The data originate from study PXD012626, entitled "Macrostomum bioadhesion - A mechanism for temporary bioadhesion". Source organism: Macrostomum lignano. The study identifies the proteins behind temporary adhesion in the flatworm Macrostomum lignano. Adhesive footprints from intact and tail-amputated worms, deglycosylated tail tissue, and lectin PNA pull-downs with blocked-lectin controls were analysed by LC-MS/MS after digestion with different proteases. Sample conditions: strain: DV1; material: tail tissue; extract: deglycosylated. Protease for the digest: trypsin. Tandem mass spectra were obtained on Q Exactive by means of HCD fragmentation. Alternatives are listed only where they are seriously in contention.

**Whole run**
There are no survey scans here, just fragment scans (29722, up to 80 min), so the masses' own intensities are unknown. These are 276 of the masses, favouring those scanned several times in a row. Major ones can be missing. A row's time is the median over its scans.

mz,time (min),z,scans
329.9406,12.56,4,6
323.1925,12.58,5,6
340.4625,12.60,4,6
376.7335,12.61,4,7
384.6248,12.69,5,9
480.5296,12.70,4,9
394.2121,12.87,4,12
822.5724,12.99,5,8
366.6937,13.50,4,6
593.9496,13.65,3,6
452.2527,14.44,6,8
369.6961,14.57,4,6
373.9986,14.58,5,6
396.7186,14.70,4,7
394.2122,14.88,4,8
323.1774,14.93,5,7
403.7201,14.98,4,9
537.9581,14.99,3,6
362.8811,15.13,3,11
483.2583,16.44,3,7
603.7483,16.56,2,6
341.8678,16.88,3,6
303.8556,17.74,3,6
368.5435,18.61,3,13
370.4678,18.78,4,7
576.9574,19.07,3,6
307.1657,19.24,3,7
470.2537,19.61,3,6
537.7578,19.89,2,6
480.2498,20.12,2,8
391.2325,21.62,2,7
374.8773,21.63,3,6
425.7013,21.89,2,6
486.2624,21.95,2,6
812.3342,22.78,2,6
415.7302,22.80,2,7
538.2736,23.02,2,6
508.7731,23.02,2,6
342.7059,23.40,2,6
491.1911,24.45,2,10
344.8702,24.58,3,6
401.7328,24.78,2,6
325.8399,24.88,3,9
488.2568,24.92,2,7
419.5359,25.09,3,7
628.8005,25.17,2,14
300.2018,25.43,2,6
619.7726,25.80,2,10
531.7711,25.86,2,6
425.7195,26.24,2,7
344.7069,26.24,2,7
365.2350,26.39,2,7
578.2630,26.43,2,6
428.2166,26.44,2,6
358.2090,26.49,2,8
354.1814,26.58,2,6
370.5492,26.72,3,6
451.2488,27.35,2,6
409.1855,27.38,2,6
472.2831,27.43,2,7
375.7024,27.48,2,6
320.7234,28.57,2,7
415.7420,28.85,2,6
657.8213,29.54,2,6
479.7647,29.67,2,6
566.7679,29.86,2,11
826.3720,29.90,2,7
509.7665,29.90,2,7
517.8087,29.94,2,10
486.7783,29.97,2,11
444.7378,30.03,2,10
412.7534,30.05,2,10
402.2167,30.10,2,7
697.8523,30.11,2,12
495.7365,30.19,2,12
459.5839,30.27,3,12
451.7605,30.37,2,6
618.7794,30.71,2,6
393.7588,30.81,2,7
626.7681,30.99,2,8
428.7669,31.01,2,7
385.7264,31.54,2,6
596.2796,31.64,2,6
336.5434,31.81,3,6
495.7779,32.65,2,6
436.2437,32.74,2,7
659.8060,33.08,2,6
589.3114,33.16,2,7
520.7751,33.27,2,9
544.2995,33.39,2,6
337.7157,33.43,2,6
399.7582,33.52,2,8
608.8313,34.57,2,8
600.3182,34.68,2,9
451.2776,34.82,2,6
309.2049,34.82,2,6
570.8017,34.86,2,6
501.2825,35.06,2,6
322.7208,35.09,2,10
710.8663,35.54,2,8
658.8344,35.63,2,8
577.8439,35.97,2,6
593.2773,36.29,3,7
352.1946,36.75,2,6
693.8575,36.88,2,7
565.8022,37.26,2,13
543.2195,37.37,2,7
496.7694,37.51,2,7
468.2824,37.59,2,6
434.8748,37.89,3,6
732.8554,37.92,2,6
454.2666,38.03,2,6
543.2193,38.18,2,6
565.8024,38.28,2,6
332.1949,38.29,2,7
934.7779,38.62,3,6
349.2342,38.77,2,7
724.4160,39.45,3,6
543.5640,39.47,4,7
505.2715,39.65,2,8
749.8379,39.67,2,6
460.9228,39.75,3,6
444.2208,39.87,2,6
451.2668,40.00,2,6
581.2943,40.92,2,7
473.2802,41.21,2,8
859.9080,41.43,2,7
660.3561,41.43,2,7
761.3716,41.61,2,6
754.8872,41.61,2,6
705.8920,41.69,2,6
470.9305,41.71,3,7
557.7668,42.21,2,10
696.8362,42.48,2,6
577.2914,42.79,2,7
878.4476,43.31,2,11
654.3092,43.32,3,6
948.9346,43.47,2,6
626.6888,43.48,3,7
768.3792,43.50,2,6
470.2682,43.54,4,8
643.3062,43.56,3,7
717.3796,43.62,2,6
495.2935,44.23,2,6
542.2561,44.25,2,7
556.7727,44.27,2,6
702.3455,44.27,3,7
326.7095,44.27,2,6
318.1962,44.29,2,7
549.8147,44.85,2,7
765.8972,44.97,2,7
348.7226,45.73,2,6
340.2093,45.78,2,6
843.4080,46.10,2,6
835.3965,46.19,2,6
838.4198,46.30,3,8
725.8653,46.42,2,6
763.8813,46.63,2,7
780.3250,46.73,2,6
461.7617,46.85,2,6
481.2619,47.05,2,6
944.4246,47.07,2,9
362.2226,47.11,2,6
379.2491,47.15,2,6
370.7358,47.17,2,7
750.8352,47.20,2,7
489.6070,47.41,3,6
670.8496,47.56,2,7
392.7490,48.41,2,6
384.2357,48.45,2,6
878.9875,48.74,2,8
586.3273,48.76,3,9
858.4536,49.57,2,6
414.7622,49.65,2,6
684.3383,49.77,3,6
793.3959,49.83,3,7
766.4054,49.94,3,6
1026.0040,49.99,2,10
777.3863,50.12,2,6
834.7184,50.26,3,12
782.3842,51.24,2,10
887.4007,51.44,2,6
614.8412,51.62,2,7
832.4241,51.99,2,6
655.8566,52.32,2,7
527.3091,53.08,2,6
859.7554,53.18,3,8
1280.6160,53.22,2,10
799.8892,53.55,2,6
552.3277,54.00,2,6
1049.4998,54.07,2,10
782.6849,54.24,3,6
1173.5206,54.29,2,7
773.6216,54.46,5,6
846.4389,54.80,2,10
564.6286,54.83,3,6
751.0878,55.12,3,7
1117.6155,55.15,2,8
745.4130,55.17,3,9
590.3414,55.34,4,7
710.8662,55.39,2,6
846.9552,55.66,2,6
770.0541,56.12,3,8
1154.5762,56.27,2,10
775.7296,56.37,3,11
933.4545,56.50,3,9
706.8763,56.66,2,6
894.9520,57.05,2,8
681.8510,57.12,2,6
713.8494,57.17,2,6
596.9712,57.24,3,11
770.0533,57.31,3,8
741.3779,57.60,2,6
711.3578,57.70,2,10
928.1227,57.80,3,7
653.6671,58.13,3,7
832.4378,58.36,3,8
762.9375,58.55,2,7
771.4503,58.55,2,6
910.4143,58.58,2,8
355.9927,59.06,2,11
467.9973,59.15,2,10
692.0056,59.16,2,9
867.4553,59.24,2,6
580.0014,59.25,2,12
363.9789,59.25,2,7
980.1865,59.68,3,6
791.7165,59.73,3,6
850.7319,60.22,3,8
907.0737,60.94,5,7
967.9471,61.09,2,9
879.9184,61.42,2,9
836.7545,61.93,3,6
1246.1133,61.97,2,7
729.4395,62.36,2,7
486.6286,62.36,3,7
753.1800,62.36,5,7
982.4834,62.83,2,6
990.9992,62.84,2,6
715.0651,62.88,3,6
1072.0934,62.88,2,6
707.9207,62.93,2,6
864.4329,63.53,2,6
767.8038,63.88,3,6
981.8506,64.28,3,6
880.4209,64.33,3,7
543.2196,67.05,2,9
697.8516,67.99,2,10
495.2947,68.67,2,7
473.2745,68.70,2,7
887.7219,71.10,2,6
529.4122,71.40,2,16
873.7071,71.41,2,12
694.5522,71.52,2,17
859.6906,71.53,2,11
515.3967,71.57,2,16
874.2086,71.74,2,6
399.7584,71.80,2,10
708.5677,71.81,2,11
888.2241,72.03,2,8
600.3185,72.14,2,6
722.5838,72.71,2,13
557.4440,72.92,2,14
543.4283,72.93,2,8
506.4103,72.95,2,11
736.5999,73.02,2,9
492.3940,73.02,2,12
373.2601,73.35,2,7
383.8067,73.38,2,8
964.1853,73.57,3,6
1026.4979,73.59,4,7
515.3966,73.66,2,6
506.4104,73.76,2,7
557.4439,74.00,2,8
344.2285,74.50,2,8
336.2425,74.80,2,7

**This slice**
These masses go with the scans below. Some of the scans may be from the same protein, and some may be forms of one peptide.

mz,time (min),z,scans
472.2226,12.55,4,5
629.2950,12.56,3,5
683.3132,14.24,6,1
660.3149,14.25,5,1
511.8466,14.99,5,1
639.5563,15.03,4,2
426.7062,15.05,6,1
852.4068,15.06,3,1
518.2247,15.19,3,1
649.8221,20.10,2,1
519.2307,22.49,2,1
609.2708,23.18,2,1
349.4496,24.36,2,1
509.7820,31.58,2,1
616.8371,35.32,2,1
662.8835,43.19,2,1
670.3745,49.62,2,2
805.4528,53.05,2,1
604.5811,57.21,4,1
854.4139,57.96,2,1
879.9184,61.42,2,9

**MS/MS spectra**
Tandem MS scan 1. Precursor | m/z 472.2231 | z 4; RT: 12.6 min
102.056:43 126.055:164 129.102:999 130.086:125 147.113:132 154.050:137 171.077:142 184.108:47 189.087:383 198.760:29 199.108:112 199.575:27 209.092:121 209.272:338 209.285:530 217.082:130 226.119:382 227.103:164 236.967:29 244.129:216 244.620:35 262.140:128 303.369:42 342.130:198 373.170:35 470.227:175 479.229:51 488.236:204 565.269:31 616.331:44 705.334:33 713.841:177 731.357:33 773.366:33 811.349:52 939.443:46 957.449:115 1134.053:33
Assignments: 147.11 (y1 +K), 262.14 (y2 +D), 488.24 (y4 +PE), 244.62 (y4++), 616.33 (y5 +K), 731.36 (y6 +D), 957.45 (y8 +PE), 479.23 (y8++), 713.84 (y12++), 217.08 (b2 +SE), 129.10 (y1-H2O), 130.09 (y1-NH3), 244.13 (y2-H2O), 373.17 (y3-H2O), 470.23 (y4-H2O), 939.44 (y8-H2O), 705.33 (y12-NH3++), 189.09 (a2), 342.13 (int(PED)), 102.06 (imm. E)
Putative IDs:
1. SEDKPEDKPEDKPEDK, moderate
2. PEDKSEDKPEDKPEDK, very weak
3. PEDKPEDKSEDKPEDK, very weak

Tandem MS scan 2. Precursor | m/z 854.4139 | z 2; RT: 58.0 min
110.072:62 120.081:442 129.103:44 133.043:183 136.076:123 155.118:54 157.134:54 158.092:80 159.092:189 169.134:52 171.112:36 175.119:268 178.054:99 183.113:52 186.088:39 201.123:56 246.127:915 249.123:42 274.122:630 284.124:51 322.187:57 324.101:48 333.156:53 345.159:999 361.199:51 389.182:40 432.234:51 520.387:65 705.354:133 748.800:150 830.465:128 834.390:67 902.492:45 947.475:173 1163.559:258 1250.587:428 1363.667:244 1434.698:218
Assignments: 175.12 (y1 +R), 361.20 (y2 +W), 432.23 (y3 +A), 705.35 (y5 +C[+57.0215]L), 834.39 (y6 +E), 947.48 (y7 +L), 1163.56 (y9 +SE), 1250.59 (y10 +S), 1363.67 (y11 +L), 1434.70 (y12 +A), 274.12 (b2 +C[+57.0215]L), 345.16 (b3 +A), 158.09 (y1-NH3), 133.04 (a1), 246.13 (a2), 183.11 (int(LS-H2O)), 201.12 (int(LS)), 159.09 (imm. W)
Putative IDs:
1. C[+57.0215]LALSSELEC[+57.0215]LAWR, very strong

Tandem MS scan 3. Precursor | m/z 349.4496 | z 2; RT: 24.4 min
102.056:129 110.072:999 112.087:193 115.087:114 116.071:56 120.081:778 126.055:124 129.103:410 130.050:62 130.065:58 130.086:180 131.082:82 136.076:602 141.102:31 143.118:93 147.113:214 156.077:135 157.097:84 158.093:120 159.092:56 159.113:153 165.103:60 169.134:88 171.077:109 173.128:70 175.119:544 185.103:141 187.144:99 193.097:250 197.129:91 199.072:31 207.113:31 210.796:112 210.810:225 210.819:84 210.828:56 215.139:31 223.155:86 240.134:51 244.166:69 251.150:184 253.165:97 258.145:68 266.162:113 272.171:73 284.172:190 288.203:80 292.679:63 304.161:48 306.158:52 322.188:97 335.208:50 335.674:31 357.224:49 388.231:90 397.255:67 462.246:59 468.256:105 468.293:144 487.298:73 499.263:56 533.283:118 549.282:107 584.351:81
Assignments: nothing assigned
Putative IDs: none found

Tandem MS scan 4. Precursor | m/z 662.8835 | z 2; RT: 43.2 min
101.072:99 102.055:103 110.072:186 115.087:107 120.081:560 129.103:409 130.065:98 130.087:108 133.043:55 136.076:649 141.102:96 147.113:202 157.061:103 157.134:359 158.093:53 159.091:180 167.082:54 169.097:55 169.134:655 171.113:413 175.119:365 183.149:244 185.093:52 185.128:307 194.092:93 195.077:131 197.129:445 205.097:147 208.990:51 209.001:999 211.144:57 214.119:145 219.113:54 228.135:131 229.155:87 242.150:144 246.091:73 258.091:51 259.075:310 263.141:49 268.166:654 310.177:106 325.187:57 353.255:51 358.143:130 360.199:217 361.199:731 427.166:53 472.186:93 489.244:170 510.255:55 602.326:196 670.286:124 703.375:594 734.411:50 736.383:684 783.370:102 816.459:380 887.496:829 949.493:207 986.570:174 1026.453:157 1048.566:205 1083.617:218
Assignments: 175.12 (y1 +R), 360.20 (y4 +AGG), 489.24 (y5 +E), 602.33 (y6 +L), 703.38 (y7 +T), 816.46 (y8 +L), 887.50 (y9 +A), 986.57 (y10 +V), 1083.62 (y11 +P), 171.11 (b2 +LG), 242.15 (b3 +A), 158.09 (y1-NH3), 268.17 (int(APV)), 325.19 (int(GAPV)), 102.06 (imm. E)
Putative IDs:
1. LGAPVALTLEAGGR, very strong

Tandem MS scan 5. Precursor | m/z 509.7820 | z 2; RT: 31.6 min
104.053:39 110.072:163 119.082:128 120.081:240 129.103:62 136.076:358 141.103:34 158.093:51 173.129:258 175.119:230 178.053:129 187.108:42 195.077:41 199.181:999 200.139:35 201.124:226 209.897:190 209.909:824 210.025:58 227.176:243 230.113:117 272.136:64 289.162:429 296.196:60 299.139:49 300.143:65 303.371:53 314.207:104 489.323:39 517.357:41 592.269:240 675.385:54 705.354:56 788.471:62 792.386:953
Assignments: 175.12 (y1 +R), 289.16 (y2 +N), 592.27 (y5 +TSD), 705.35 (y6 +L), 792.39 (y7 +S), 227.18 (b2 +LI), 314.21 (b3 +S), 158.09 (y1-NH3), 272.14 (y2-NH3), 296.20 (b3-H2O), 199.18 (a2), 173.13 (int(IS-CO)), 201.12 (int(IS))
Putative IDs:
1. LISLTSDNR, very strong

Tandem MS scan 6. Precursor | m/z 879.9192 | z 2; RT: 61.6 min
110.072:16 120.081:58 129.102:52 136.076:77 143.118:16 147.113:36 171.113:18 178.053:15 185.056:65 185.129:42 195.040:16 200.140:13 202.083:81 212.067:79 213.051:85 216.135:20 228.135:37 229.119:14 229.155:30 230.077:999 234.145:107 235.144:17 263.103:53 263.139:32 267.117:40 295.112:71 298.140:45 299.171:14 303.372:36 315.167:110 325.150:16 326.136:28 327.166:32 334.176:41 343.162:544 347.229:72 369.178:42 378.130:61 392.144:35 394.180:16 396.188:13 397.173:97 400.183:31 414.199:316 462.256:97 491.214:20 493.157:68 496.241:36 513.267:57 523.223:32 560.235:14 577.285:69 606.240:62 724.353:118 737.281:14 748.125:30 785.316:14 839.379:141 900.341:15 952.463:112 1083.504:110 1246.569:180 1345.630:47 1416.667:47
Assignments: nothing assigned
Putative IDs: not identified

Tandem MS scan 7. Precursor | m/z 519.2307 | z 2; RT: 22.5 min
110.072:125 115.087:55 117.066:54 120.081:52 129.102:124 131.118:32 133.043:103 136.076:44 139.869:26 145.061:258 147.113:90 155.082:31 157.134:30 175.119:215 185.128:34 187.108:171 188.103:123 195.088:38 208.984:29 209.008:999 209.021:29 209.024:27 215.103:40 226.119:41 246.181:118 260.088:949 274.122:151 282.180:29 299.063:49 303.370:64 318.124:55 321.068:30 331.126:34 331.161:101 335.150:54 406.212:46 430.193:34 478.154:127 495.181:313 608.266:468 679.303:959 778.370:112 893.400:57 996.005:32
Assignments: 175.12 (y1 +R), 335.15 (y2 +C[+57.0215]), 495.18 (y3 +C[+57.0215]), 608.27 (y4 +I), 679.30 (y5 +A), 778.37 (y6 +V), 893.40 (y7 +D), 145.06 (b2 +SG), 260.09 (b3 +D), 430.19 (b5 +VA), 318.12 (y2-NH3), 478.15 (y3-NH3), 117.07 (a2), 157.13 (int(AI-CO)), 185.13 (int(AI)), 187.11 (int(DV-CO)), 215.10 (int(DV)), 274.12 (int(IC[+57.0215])), 321.07 (int(C[+57.0215]C[+57.0215])), 133.04 (imm. C(cam))
Putative IDs:
1. SGDVAIC[+57.0215]C[+57.0215]R, very strong

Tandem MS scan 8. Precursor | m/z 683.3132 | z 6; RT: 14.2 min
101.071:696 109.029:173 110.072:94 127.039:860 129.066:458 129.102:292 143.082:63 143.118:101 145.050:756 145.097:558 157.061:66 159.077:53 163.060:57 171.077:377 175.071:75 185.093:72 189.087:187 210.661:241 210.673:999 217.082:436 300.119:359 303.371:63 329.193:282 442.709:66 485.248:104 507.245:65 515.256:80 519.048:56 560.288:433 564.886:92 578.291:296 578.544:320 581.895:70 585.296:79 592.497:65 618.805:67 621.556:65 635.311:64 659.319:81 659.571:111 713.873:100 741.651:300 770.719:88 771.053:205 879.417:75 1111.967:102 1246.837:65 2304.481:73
Assignments: nothing assigned
Putative IDs: unknown

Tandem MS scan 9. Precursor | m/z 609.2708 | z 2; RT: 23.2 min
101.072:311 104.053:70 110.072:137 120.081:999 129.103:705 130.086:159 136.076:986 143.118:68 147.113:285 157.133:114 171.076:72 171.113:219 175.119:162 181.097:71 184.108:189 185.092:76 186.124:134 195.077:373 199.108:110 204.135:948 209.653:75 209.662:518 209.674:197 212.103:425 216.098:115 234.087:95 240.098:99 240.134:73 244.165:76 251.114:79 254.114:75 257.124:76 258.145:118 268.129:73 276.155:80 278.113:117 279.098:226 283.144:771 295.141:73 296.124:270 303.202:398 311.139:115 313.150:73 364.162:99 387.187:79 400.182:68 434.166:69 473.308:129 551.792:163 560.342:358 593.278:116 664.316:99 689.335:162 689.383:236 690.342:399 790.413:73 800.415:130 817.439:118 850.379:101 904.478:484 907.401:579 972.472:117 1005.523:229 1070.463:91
Assignments: 147.11 (y1 +K), 276.16 (y2 +E), 593.28 (y5 +STE), 664.32 (y6 +A), 850.38 (y8 +GE), 907.40 (y9 +G), 1070.46 (y10 +Y), 311.14 (b2 +FY), 129.10 (y1-H2O), 130.09 (y1-NH3), 258.15 (y2-H2O), 387.19 (y3-H2O), 283.14 (a2), 278.11 (int(YGG)), 120.08 (imm. F), 136.08 (imm. Y)
Putative IDs:
1. FYGGEASTEEK, very strong

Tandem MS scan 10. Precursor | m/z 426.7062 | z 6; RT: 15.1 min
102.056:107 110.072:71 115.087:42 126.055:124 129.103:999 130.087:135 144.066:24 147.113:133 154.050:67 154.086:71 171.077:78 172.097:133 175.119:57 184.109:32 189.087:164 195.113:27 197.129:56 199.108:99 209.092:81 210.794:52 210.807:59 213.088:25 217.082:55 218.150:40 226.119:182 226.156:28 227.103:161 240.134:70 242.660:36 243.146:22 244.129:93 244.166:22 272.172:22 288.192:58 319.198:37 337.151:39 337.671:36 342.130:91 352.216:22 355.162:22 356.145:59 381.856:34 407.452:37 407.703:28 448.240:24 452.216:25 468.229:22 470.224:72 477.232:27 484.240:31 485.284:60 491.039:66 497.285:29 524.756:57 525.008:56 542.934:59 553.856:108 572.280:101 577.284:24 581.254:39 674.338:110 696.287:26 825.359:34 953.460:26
Assignments: 147.11 (y1 +K), 218.15 (y2 +A), 319.20 (y3 +T), 448.24 (y4 +E), 577.28 (y5 +E), 674.34 (y6 +P), 337.67 (y6++), 572.28 (y10++), 381.86 (y10+++), 542.93 (y14+++), 217.08 (b2 +SE), 129.10 (y1-H2O), 130.09 (y1-NH3), 189.09 (a2), 102.06 (imm. E)
Putative IDs:
1. SEDKPEDKPEEKPEDKPEETAK, strong

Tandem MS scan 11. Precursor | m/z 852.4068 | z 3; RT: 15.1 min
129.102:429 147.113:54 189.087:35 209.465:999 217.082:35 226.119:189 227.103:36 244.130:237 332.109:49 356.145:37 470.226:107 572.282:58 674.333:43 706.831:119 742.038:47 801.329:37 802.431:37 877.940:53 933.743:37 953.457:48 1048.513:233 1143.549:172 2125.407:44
The same neutral mass as scan 10, at another charge and at about the same time. Shared peaks include scan 10's b2, y1, y6 and y10++.
Assignments: 147.11 (y1 +K), 674.33 (y6), 802.43 (y7 +K), 1143.55 (y10 +PED), 572.28 (y10++), 877.94 (y15++), 1048.51 (y18++ +PED), 742.04 (y19+++ +K), 217.08 (b2 +SE), 332.11 (b3 +D), 801.33 (b7), 706.83 (b12++), 129.10 (y1-H2O), 189.09 (a2), 356.15 (int(PEE)), 470.23 (int(EDKP))
Putative IDs:
1. SEDKPEDKPEEKPEDKPEETAK, strong

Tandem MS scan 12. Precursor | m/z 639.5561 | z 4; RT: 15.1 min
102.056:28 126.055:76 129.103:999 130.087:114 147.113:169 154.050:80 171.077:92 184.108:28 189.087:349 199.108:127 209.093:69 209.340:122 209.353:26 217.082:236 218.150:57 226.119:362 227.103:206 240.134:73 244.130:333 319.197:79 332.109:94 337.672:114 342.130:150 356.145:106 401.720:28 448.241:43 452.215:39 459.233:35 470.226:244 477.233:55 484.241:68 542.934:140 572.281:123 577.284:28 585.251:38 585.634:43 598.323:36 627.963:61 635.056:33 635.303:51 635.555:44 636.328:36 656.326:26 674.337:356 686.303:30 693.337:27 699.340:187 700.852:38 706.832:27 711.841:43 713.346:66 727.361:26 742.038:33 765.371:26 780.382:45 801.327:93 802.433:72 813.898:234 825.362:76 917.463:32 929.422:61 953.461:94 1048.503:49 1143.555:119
Same neutral mass as scan 10, at another charge and at about the same time. Recurring here: that scan's y2, y3, y4, y5, y6, y6++, y10++ and y14+++.
Assignments: 147.11 (y1 +K), 218.15 (y2 +A), 319.20 (y3 +T), 448.24 (y4 +E), 577.28 (y5 +E), 674.34 (y6 +P), 337.67 (y6++), 802.43 (y7 +K), 401.72 (y7++), 917.46 (y8 +D), 459.23 (y8++), 1143.56 (y10 +PE), 572.28 (y10++), 636.33 (y11++ +K), 700.85 (y12++ +E), 765.37 (y13++ +E), 813.90 (y14++ +P), 542.93 (y14+++), 585.63 (y15+++ +K), 1048.50 (y18++ +PED), 699.34 (y18+++), 742.04 (y19+++ +K), 780.38 (y20+++ +D), 217.08 (b2 +SE), 332.11 (b3 +D), 686.30 (b6 +KPE), 801.33 (b7 +D), 929.42 (b8 +K), 706.83 (b12++), 627.96 (b16+++), 129.10 (y1-H2O), 130.09 (y1-NH3), 656.33 (y6-H2O), 189.09 (a2), 635.06 (parent-H2O++++), 635.30 (parent-NH3++++), 199.11 (int(PE-CO)), 209.09 (int(PE-H2O)), 227.10 (int(PE)), 244.13 (int(DK)), 342.13 (int(PED)), 356.15 (int(PEE)), 470.23 (int(EDKP)), 484.24 (int(KPEE)), 102.06 (imm. E), 635.56 (parent-NH3++++ iso1)
Putative IDs:
1. SEDKPEDKPEEKPEDKPEETAK, very strong

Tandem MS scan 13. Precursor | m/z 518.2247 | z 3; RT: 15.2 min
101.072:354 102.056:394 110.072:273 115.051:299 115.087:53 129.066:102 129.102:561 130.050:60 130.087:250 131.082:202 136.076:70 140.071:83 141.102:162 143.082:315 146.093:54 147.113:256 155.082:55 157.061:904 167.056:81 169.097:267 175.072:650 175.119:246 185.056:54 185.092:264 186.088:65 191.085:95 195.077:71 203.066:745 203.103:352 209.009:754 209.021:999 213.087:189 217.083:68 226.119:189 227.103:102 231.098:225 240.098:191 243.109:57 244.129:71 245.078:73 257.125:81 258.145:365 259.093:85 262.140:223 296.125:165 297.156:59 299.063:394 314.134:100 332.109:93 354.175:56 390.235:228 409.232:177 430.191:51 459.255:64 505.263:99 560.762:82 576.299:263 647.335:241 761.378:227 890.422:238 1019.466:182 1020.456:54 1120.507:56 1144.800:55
Assignments: 147.11 (y1 +K), 262.14 (y2 +D), 390.24 (y3 +K), 505.26 (y4 +D), 576.30 (y5 +A), 647.34 (y6 +A), 761.38 (y7 +N), 890.42 (y8 +E), 1019.47 (y9 +E), 1120.51 (y10 +T), 560.76 (y10++), 203.07 (b2 +SD), 332.11 (b3 +E), 129.10 (y1-H2O), 130.09 (y1-NH3), 244.13 (y2-H2O), 185.06 (b2-H2O), 175.07 (a2), 257.13 (int(NAA)), 430.19 (int(ADKD)), 102.06 (imm. E)
Putative IDs:
1. SDETTEENAADKDK, very strong

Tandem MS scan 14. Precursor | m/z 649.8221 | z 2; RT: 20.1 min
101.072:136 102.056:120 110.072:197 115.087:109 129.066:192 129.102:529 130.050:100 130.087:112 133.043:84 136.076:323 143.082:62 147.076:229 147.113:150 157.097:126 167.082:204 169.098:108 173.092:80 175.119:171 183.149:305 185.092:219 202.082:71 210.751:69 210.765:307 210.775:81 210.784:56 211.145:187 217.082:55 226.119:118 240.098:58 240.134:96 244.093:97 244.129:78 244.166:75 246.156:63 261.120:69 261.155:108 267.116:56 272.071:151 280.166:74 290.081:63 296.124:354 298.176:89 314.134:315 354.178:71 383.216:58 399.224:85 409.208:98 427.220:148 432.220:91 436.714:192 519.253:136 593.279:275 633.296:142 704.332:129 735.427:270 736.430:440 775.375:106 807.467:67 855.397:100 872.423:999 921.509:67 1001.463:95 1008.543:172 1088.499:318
Assignments: 147.11 (y1 +K), 261.16 (y2 +N), 432.22 (y4 +GN), 519.25 (y5 +S), 633.30 (y6 +N), 704.33 (y7 +A), 775.38 (y8 +A), 872.42 (y9 +P), 436.71 (y9++), 1001.46 (y10 +E), 1088.50 (y11 +S), 593.28 (y12++ +P), 211.15 (b2 +LP), 298.18 (b3 +S), 427.22 (b4 +E), 129.10 (y1-H2O), 130.09 (y1-NH3), 244.13 (y2-NH3), 855.40 (y9-NH3), 280.17 (b3-H2O), 409.21 (b4-H2O), 183.15 (a2), 399.22 (a4), 240.13 (int(PAA)), 296.12 (int(PSE-H2O)), 314.13 (int(PSE)), 354.18 (int(PAAN)), 102.06 (imm. E)
Putative IDs:
1. LPSEPAANSGNNK, very strong

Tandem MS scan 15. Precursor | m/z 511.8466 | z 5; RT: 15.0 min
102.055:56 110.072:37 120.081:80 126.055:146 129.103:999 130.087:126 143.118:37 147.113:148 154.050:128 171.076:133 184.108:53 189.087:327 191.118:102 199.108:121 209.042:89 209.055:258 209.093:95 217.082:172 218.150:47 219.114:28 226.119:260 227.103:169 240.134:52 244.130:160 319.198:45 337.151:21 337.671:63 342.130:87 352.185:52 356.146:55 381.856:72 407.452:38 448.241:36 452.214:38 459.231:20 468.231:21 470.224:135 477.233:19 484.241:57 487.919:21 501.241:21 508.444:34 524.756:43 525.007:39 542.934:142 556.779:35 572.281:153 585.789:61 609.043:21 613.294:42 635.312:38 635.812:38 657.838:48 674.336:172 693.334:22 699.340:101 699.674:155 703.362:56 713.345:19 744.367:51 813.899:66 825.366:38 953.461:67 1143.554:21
Same neutral mass as scan 12, at another charge and at about the same time. The peaks in common include that scan's y6, y6++, y8++, y10, y10++, y14++, y14+++ and y18+++.
Assignments: 147.11 (y1 +K), 218.15 (y2 +A), 319.20 (y3 +T), 448.24 (y4 +E), 674.34 (y6 +PE), 337.67 (y6++), 459.23 (y8++ +DK), 1143.55 (y10 +PE), 572.28 (y10++), 381.86 (y10+++), 813.90 (y14++), 542.93 (y14+++), 699.34 (y18+++), 217.08 (b2 +SE), 129.10 (y1-H2O), 130.09 (y1-NH3), 189.09 (a2), 508.44 (parent-NH3^5), 342.13 (int(PED)), 356.15 (int(PEE)), 470.22 (int(EDKP)), 484.24 (int(KPEE)), 102.06 (imm. E), 699.67 (y18+++ iso1)
Putative IDs:
1. SEDKPEDKPEEKPEDKPEETAK, strong

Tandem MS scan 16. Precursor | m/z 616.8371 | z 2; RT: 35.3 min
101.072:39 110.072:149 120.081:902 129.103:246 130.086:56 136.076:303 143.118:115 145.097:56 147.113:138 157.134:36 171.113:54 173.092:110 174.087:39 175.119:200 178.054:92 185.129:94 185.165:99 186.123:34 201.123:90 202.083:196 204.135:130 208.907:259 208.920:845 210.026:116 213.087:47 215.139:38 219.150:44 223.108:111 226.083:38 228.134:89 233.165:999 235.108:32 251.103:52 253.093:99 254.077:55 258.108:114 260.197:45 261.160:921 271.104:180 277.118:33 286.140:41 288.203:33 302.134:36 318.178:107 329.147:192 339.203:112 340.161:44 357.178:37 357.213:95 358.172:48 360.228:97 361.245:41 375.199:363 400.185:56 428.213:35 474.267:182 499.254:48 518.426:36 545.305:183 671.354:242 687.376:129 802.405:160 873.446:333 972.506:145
Assignments: 147.11 (y1 +K), 204.14 (y2 +G), 318.18 (y3 +N), 375.20 (y4 +G), 474.27 (y5 +V), 545.31 (y6 +A), 687.38 (y8 +AA), 802.41 (y9 +D), 873.45 (y10 +A), 972.51 (y11 +V), 261.16 (b2 +LF), 360.23 (b3 +V), 129.10 (y1-H2O), 130.09 (y1-NH3), 186.12 (y2-H2O), 358.17 (y4-NH3), 233.17 (a2), 143.12 (int(VA-CO)), 171.11 (int(VA)), 228.13 (int(AVG)), 258.11 (int(ADA)), 286.14 (int(VAD)), 329.15 (int(ADAA)), 357.18 (int(VADA)), 120.08 (imm. F)
Putative IDs:
1. LFVADAAAVGNGK, very strong

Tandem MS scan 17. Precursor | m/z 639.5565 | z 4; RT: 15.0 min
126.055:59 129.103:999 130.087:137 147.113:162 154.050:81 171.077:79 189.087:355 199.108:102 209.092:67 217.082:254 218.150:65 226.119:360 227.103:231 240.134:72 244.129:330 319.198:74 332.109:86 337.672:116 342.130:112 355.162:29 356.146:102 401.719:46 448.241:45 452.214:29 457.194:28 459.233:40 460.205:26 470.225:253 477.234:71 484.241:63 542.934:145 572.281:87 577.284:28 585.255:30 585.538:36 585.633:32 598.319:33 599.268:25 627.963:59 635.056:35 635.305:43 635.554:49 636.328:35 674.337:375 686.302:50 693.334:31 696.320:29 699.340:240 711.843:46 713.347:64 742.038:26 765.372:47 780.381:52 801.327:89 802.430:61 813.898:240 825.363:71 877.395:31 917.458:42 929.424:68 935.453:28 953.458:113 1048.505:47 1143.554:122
The same neutral mass as scan 15, at another charge and at about the same time. The peaks in common include scan 15's y6, y6++, y8++, y10, y10++, y14++, y14+++ and y18+++.
Assignments: 147.11 (y1 +K), 218.15 (y2 +A), 319.20 (y3 +T), 448.24 (y4 +E), 577.28 (y5 +E), 674.34 (y6 +P), 337.67 (y6++), 802.43 (y7 +K), 401.72 (y7++), 917.46 (y8 +D), 459.23 (y8++), 1143.55 (y10 +PE), 572.28 (y10++), 636.33 (y11++ +K), 765.37 (y13++ +EE), 813.90 (y14++ +P), 542.93 (y14+++), 585.63 (y15+++ +K), 935.45 (y16++ +D), 1048.51 (y18++ +PE), 699.34 (y18+++), 742.04 (y19+++ +K), 780.38 (y20+++ +D), 585.54 (y20++++), 217.08 (b2 +SE), 332.11 (b3 +D), 460.21 (b4 +K), 686.30 (b6 +PE), 801.33 (b7 +D), 929.42 (b8 +K), 877.40 (b15++), 627.96 (b16+++ +K), 129.10 (y1-H2O), 130.09 (y1-NH3), 189.09 (a2), 635.06 (parent-H2O++++), 635.31 (parent-NH3++++), 199.11 (int(PE-CO)), 209.09 (int(PE-H2O)), 227.10 (int(PE)), 244.13 (int(DK)), 342.13 (int(PED)), 356.15 (int(PEE)), 457.19 (int(PEET)), 470.23 (int(EDKP)), 484.24 (int(KPEE)), 696.32 (int(PEDKPE)), 635.55 (parent-NH3++++ iso1)
Putative IDs:
1. SEDKPEDKPEEKPEDKPEETAK, very strong

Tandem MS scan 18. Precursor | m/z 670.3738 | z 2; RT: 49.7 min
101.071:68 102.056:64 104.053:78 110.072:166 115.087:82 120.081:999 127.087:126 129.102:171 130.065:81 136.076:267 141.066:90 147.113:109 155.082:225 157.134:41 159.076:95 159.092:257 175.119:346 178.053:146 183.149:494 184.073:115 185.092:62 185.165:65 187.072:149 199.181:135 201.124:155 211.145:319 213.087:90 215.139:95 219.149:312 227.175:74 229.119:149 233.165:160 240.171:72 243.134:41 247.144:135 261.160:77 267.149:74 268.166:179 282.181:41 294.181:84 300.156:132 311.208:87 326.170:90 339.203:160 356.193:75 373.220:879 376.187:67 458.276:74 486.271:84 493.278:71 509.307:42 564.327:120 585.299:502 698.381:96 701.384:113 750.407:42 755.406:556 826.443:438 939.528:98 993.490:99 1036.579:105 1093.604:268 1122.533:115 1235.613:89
Assignments: 175.12 (y1 +R), 373.22 (y3 +PT), 585.30 (y5 +PD), 698.38 (y6 +L), 755.41 (y7 +G), 826.44 (y8 +A), 939.53 (y9 +L), 1036.58 (y10 +P), 1093.60 (y11 +G), 247.14 (b2 +VF), 356.19 (y3-NH3), 219.15 (a2), 127.09 (int(GP-CO)), 155.08 (int(GP)), 183.15 (int(PL-CO)), 185.09 (int(PD-CO)), 211.15 (int(PL)), 213.09 (int(PD)), 268.17 (int(GPL)), 282.18 (int(PLA)), 326.17 (int(LPD)), 339.20 (int(GPLA)), 120.08 (imm. F)
Putative IDs:
1. VFGPLAGLPDPTR, very strong

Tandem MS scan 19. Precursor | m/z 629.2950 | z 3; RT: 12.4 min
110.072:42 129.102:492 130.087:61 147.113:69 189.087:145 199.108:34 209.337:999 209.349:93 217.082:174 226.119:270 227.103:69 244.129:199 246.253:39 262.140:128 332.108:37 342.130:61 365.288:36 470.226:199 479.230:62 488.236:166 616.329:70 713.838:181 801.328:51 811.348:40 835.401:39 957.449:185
Assignments: 147.11 (y1 +K), 262.14 (y2 +D), 488.24 (y4 +PE), 616.33 (y5 +K), 957.45 (y8 +PED), 479.23 (y8++), 713.84 (y12++), 835.40 (y14++ +DK), 217.08 (b2 +SE), 332.11 (b3 +D), 801.33 (b7), 129.10 (y1-H2O), 130.09 (y1-NH3), 244.13 (y2-H2O), 470.23 (y4-H2O), 189.09 (a2), 199.11 (int(PE-CO)), 227.10 (int(PE)), 342.13 (int(PED))
Putative IDs:
1. SEDKPEDKPEDKPEDK, very strong

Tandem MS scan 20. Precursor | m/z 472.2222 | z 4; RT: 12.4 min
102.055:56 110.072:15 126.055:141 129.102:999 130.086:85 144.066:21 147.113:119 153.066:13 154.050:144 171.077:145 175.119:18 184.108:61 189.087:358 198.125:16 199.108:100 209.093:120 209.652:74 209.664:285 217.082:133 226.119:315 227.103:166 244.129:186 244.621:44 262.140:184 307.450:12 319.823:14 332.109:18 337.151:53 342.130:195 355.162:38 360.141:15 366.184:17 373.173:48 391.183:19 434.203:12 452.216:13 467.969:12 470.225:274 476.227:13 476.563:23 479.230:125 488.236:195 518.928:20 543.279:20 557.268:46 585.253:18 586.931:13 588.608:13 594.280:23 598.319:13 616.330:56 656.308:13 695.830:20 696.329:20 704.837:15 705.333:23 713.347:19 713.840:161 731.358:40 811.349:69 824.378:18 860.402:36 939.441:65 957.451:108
The same neutral mass as scan 19, at another charge and at about the same time. The peaks in common include scan 19's b3, y1, y2, y4, y5, y8, y8++ and y12++.
Assignments: 147.11 (y1 +K), 262.14 (y2 +D), 391.18 (y3 +E), 488.24 (y4 +P), 244.62 (y4++), 616.33 (y5 +K), 731.36 (y6 +D), 366.18 (y6++), 860.40 (y7 +E), 957.45 (y8 +P), 479.23 (y8++), 319.82 (y8+++), 543.28 (y9++ +K), 713.84 (y12++ +PED), 476.23 (y12+++), 518.93 (y13+++ +K), 217.08 (b2 +SE), 332.11 (b3 +D), 129.10 (y1-H2O), 130.09 (y1-NH3), 244.13 (y2-H2O), 373.17 (y3-H2O), 470.23 (y4-H2O), 598.32 (y5-H2O), 713.35 (y6-H2O), 939.44 (y8-H2O), 656.31 (y11-H2O++), 704.84 (y12-H2O++), 705.33 (y12-NH3++), 189.09 (a2), 467.97 (parent-NH3++++), 199.11 (int(PE-CO)), 209.09 (int(PE-H2O)), 227.10 (int(PE)), 342.13 (int(PED)), 102.06 (imm. E)
Putative IDs:
1. SEDKPEDKPEDKPEDK, strong
2. PEDKSEDKPEDKPEDK, very weak

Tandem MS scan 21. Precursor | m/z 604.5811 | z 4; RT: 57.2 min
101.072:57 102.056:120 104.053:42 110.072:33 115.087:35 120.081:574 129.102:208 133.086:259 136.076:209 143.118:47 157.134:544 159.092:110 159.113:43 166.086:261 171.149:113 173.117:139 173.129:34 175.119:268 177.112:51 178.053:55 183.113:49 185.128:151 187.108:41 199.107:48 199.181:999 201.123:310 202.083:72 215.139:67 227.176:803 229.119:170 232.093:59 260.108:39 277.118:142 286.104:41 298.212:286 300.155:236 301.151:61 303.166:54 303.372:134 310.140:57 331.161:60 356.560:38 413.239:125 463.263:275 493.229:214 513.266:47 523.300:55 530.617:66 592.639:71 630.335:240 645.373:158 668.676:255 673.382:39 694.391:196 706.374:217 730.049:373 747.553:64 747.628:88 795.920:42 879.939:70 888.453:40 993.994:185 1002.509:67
Assignments: 175.12 (y1 +R), 645.37 (y5), 523.30 (y8++ +PFR), 694.39 (y10++ +WR), 463.26 (y10+++), 530.62 (y12+++ +SD), 888.45 (y14++ +AD), 592.64 (y14+++), 630.34 (y15+++ +I), 1002.51 (y16++ +D), 668.68 (y16+++), 706.37 (y17+++ +I), 730.05 (y18+++ +A), 227.18 (b2 +LL), 298.21 (b3 +A), 879.94 (y14-NH3++), 993.99 (y16-NH3++), 199.18 (a2), 157.13 (int(LA-CO)), 185.13 (int(LA)), 201.12 (int(ID-CO)), 229.12 (int(ID)), 300.16 (int(AID)), 413.24 (int(LAID)), 120.08 (imm. F), 136.08 (imm. Y), 159.09 (imm. W)
Putative IDs:
1. LLAIDIADSDWRPFRPPYLR with an M+1 precursor, very strong

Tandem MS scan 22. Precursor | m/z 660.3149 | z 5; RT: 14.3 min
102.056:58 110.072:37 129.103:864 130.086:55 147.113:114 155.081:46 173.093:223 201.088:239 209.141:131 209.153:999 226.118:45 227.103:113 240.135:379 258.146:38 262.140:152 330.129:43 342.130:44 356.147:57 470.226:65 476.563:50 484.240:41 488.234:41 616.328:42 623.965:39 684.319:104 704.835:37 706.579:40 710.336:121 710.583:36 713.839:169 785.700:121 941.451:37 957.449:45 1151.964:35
Assignments: 147.11 (y1 +K), 262.14 (y2 +D), 488.23 (y4 +PE), 616.33 (y5 +K), 957.45 (y8 +PED), 713.84 (y12++), 710.34 (y18+++), 785.70 (y20+++ +PE), 201.09 (b2 +AE), 330.13 (b3 +E), 684.32 (b6 +KPE), 941.45 (b8 +EK), 623.97 (b16+++), 129.10 (y1-H2O), 130.09 (y1-NH3), 470.23 (y4-H2O), 704.84 (y12-H2O++), 173.09 (a2), 342.13 (int(PED)), 356.15 (int(PEE)), 484.24 (int(EEKP)), 102.06 (imm. E)
Putative IDs:
1. AEEKPEEKPEDKSEDKPEDKPEDKPEDK with an M+2 precursor, strong

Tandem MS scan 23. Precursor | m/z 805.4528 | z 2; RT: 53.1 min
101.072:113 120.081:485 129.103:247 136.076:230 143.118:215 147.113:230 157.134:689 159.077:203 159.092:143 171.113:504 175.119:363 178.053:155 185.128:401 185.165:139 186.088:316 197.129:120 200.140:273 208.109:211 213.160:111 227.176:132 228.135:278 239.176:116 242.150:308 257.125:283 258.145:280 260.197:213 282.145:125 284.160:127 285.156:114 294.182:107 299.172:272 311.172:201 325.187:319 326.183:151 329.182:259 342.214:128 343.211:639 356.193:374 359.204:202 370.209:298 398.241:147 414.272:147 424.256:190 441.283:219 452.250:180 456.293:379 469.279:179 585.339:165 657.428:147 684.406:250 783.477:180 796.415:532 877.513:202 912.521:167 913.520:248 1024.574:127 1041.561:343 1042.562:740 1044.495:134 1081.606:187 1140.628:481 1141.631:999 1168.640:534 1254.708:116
Assignments: 147.11 (y1 +K), 260.20 (y2 +L), 657.43 (y6), 877.51 (y8 +GY), 1024.57 (y9 +F), 1081.61 (y10 +G), 1168.64 (y11 +S), 185.13 (b2 +AI), 129.10 (y1-H2O), 325.19 (b4-H2O), 424.26 (b5-H2O), 157.13 (a2), 258.15 (int(TGV)), 285.16 (int(GNL)), 398.24 (int(GNLI)), 120.08 (imm. F), 136.08 (imm. Y)
Putative IDs:
1. AITGVSGFGYGNLILK, very strong
Probably co-isolated: VAANIVEEVVEIPAR [z=2] - 171.11 (b2), 175.12 (y1), 242.15 (b3), 343.21 (y3), 356.19 (b4), 456.29 (y4), 469.28 (b5), 585.34 (y5), 684.41 (y6), 783.48 (y7), 912.52 (y8), 1041.56 (y9), 1140.63 (y10)

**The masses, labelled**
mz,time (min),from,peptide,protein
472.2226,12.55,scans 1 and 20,SEDKPEDKPEDKPEDK,a variant or close relative of Lethal giant larvae homologue 2 domain-containing protein (A0A267F4N7)
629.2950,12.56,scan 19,SEDKPEDKPEDKPEDK,a variant or close relative of Lethal giant larvae homologue 2 domain-containing protein (A0A267F4N7)
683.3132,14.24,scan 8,no label,-
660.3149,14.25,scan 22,AEEKPEEKPEDKSEDKPEDKPEDKPEDK with an M+2 precursor,a variant or close relative of Lethal giant larvae homologue 2 domain-containing protein (A0A267F4N7)
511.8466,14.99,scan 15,SEDKPEDKPEEKPEDKPEETAK,a variant or close relative of Lethal giant larvae homologue 2 domain-containing protein (A0A267F4N7)
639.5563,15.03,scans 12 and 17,SEDKPEDKPEEKPEDKPEETAK,a variant or close relative of Lethal giant larvae homologue 2 domain-containing protein (A0A267F4N7)
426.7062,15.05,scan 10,SEDKPEDKPEEKPEDKPEETAK,a variant or close relative of Lethal giant larvae homologue 2 domain-containing protein (A0A267F4N7)
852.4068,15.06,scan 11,SEDKPEDKPEEKPEDKPEETAK,a variant or close relative of Lethal giant larvae homologue 2 domain-containing protein (A0A267F4N7)
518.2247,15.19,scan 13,SDETTEENAADKDK,Lethal giant larvae homologue 2 domain-containing protein (A0A267F4N7)
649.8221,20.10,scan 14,LPSEPAANSGNNK,a variant or close relative of Lethal giant larvae homologue 2 domain-containing protein (A0A267F4N7)
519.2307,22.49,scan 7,SGDVAIC[+57.0215]C[+57.0215]R,Lethal giant larvae homologue 2 domain-containing protein (A0A267F4N7)
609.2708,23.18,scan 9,FYGGEASTEEK,Lethal giant larvae homologue 2 domain-containing protein (A0A267F4N7)
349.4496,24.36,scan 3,no label,-
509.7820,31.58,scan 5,LISLTSDNR,Lethal giant larvae homologue 2 domain-containing protein (A0A267F4N7)
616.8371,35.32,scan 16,LFVADAAAVGNGK,Lethal giant larvae homologue 2 domain-containing protein (A0A267F4N7)
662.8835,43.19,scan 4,LGAPVALTLEAGGR,Lethal giant larvae homologue 2 domain-containing protein (A0A267F4N7)
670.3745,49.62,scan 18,VFGPLAGLPDPTR,Lethal giant larvae homologue 2 domain-containing protein (A0A267F4N7)
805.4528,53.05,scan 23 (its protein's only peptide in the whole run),AITGVSGFGYGNLILK,Eukaryotic translation initiation factor 3 subunit G (A0A1I8FWM7) (rests on one peptide)
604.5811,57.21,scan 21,LLAIDIADSDWRPFRPPYLR with an M+1 precursor,Lethal giant larvae homologue 2 domain-containing protein (A0A267F4N7)
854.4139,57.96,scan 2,C[+57.0215]LALSSELEC[+57.0215]LAWR,Lethal giant larvae homologue 2 domain-containing protein (A0A267F4N7)
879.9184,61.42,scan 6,no label,-

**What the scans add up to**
- Scans 2, 4, 5, 7, 9, 10, 11, 12, 13, 14, 15, 16, 17, 18, 19, 20, 21 and 22: 13 peptides of Lethal giant larvae homologue 2 domain-containing protein (BOX15_Mlig015720g1, A0A267F4N7) or of its close relatives. Scan 1 may belong here too.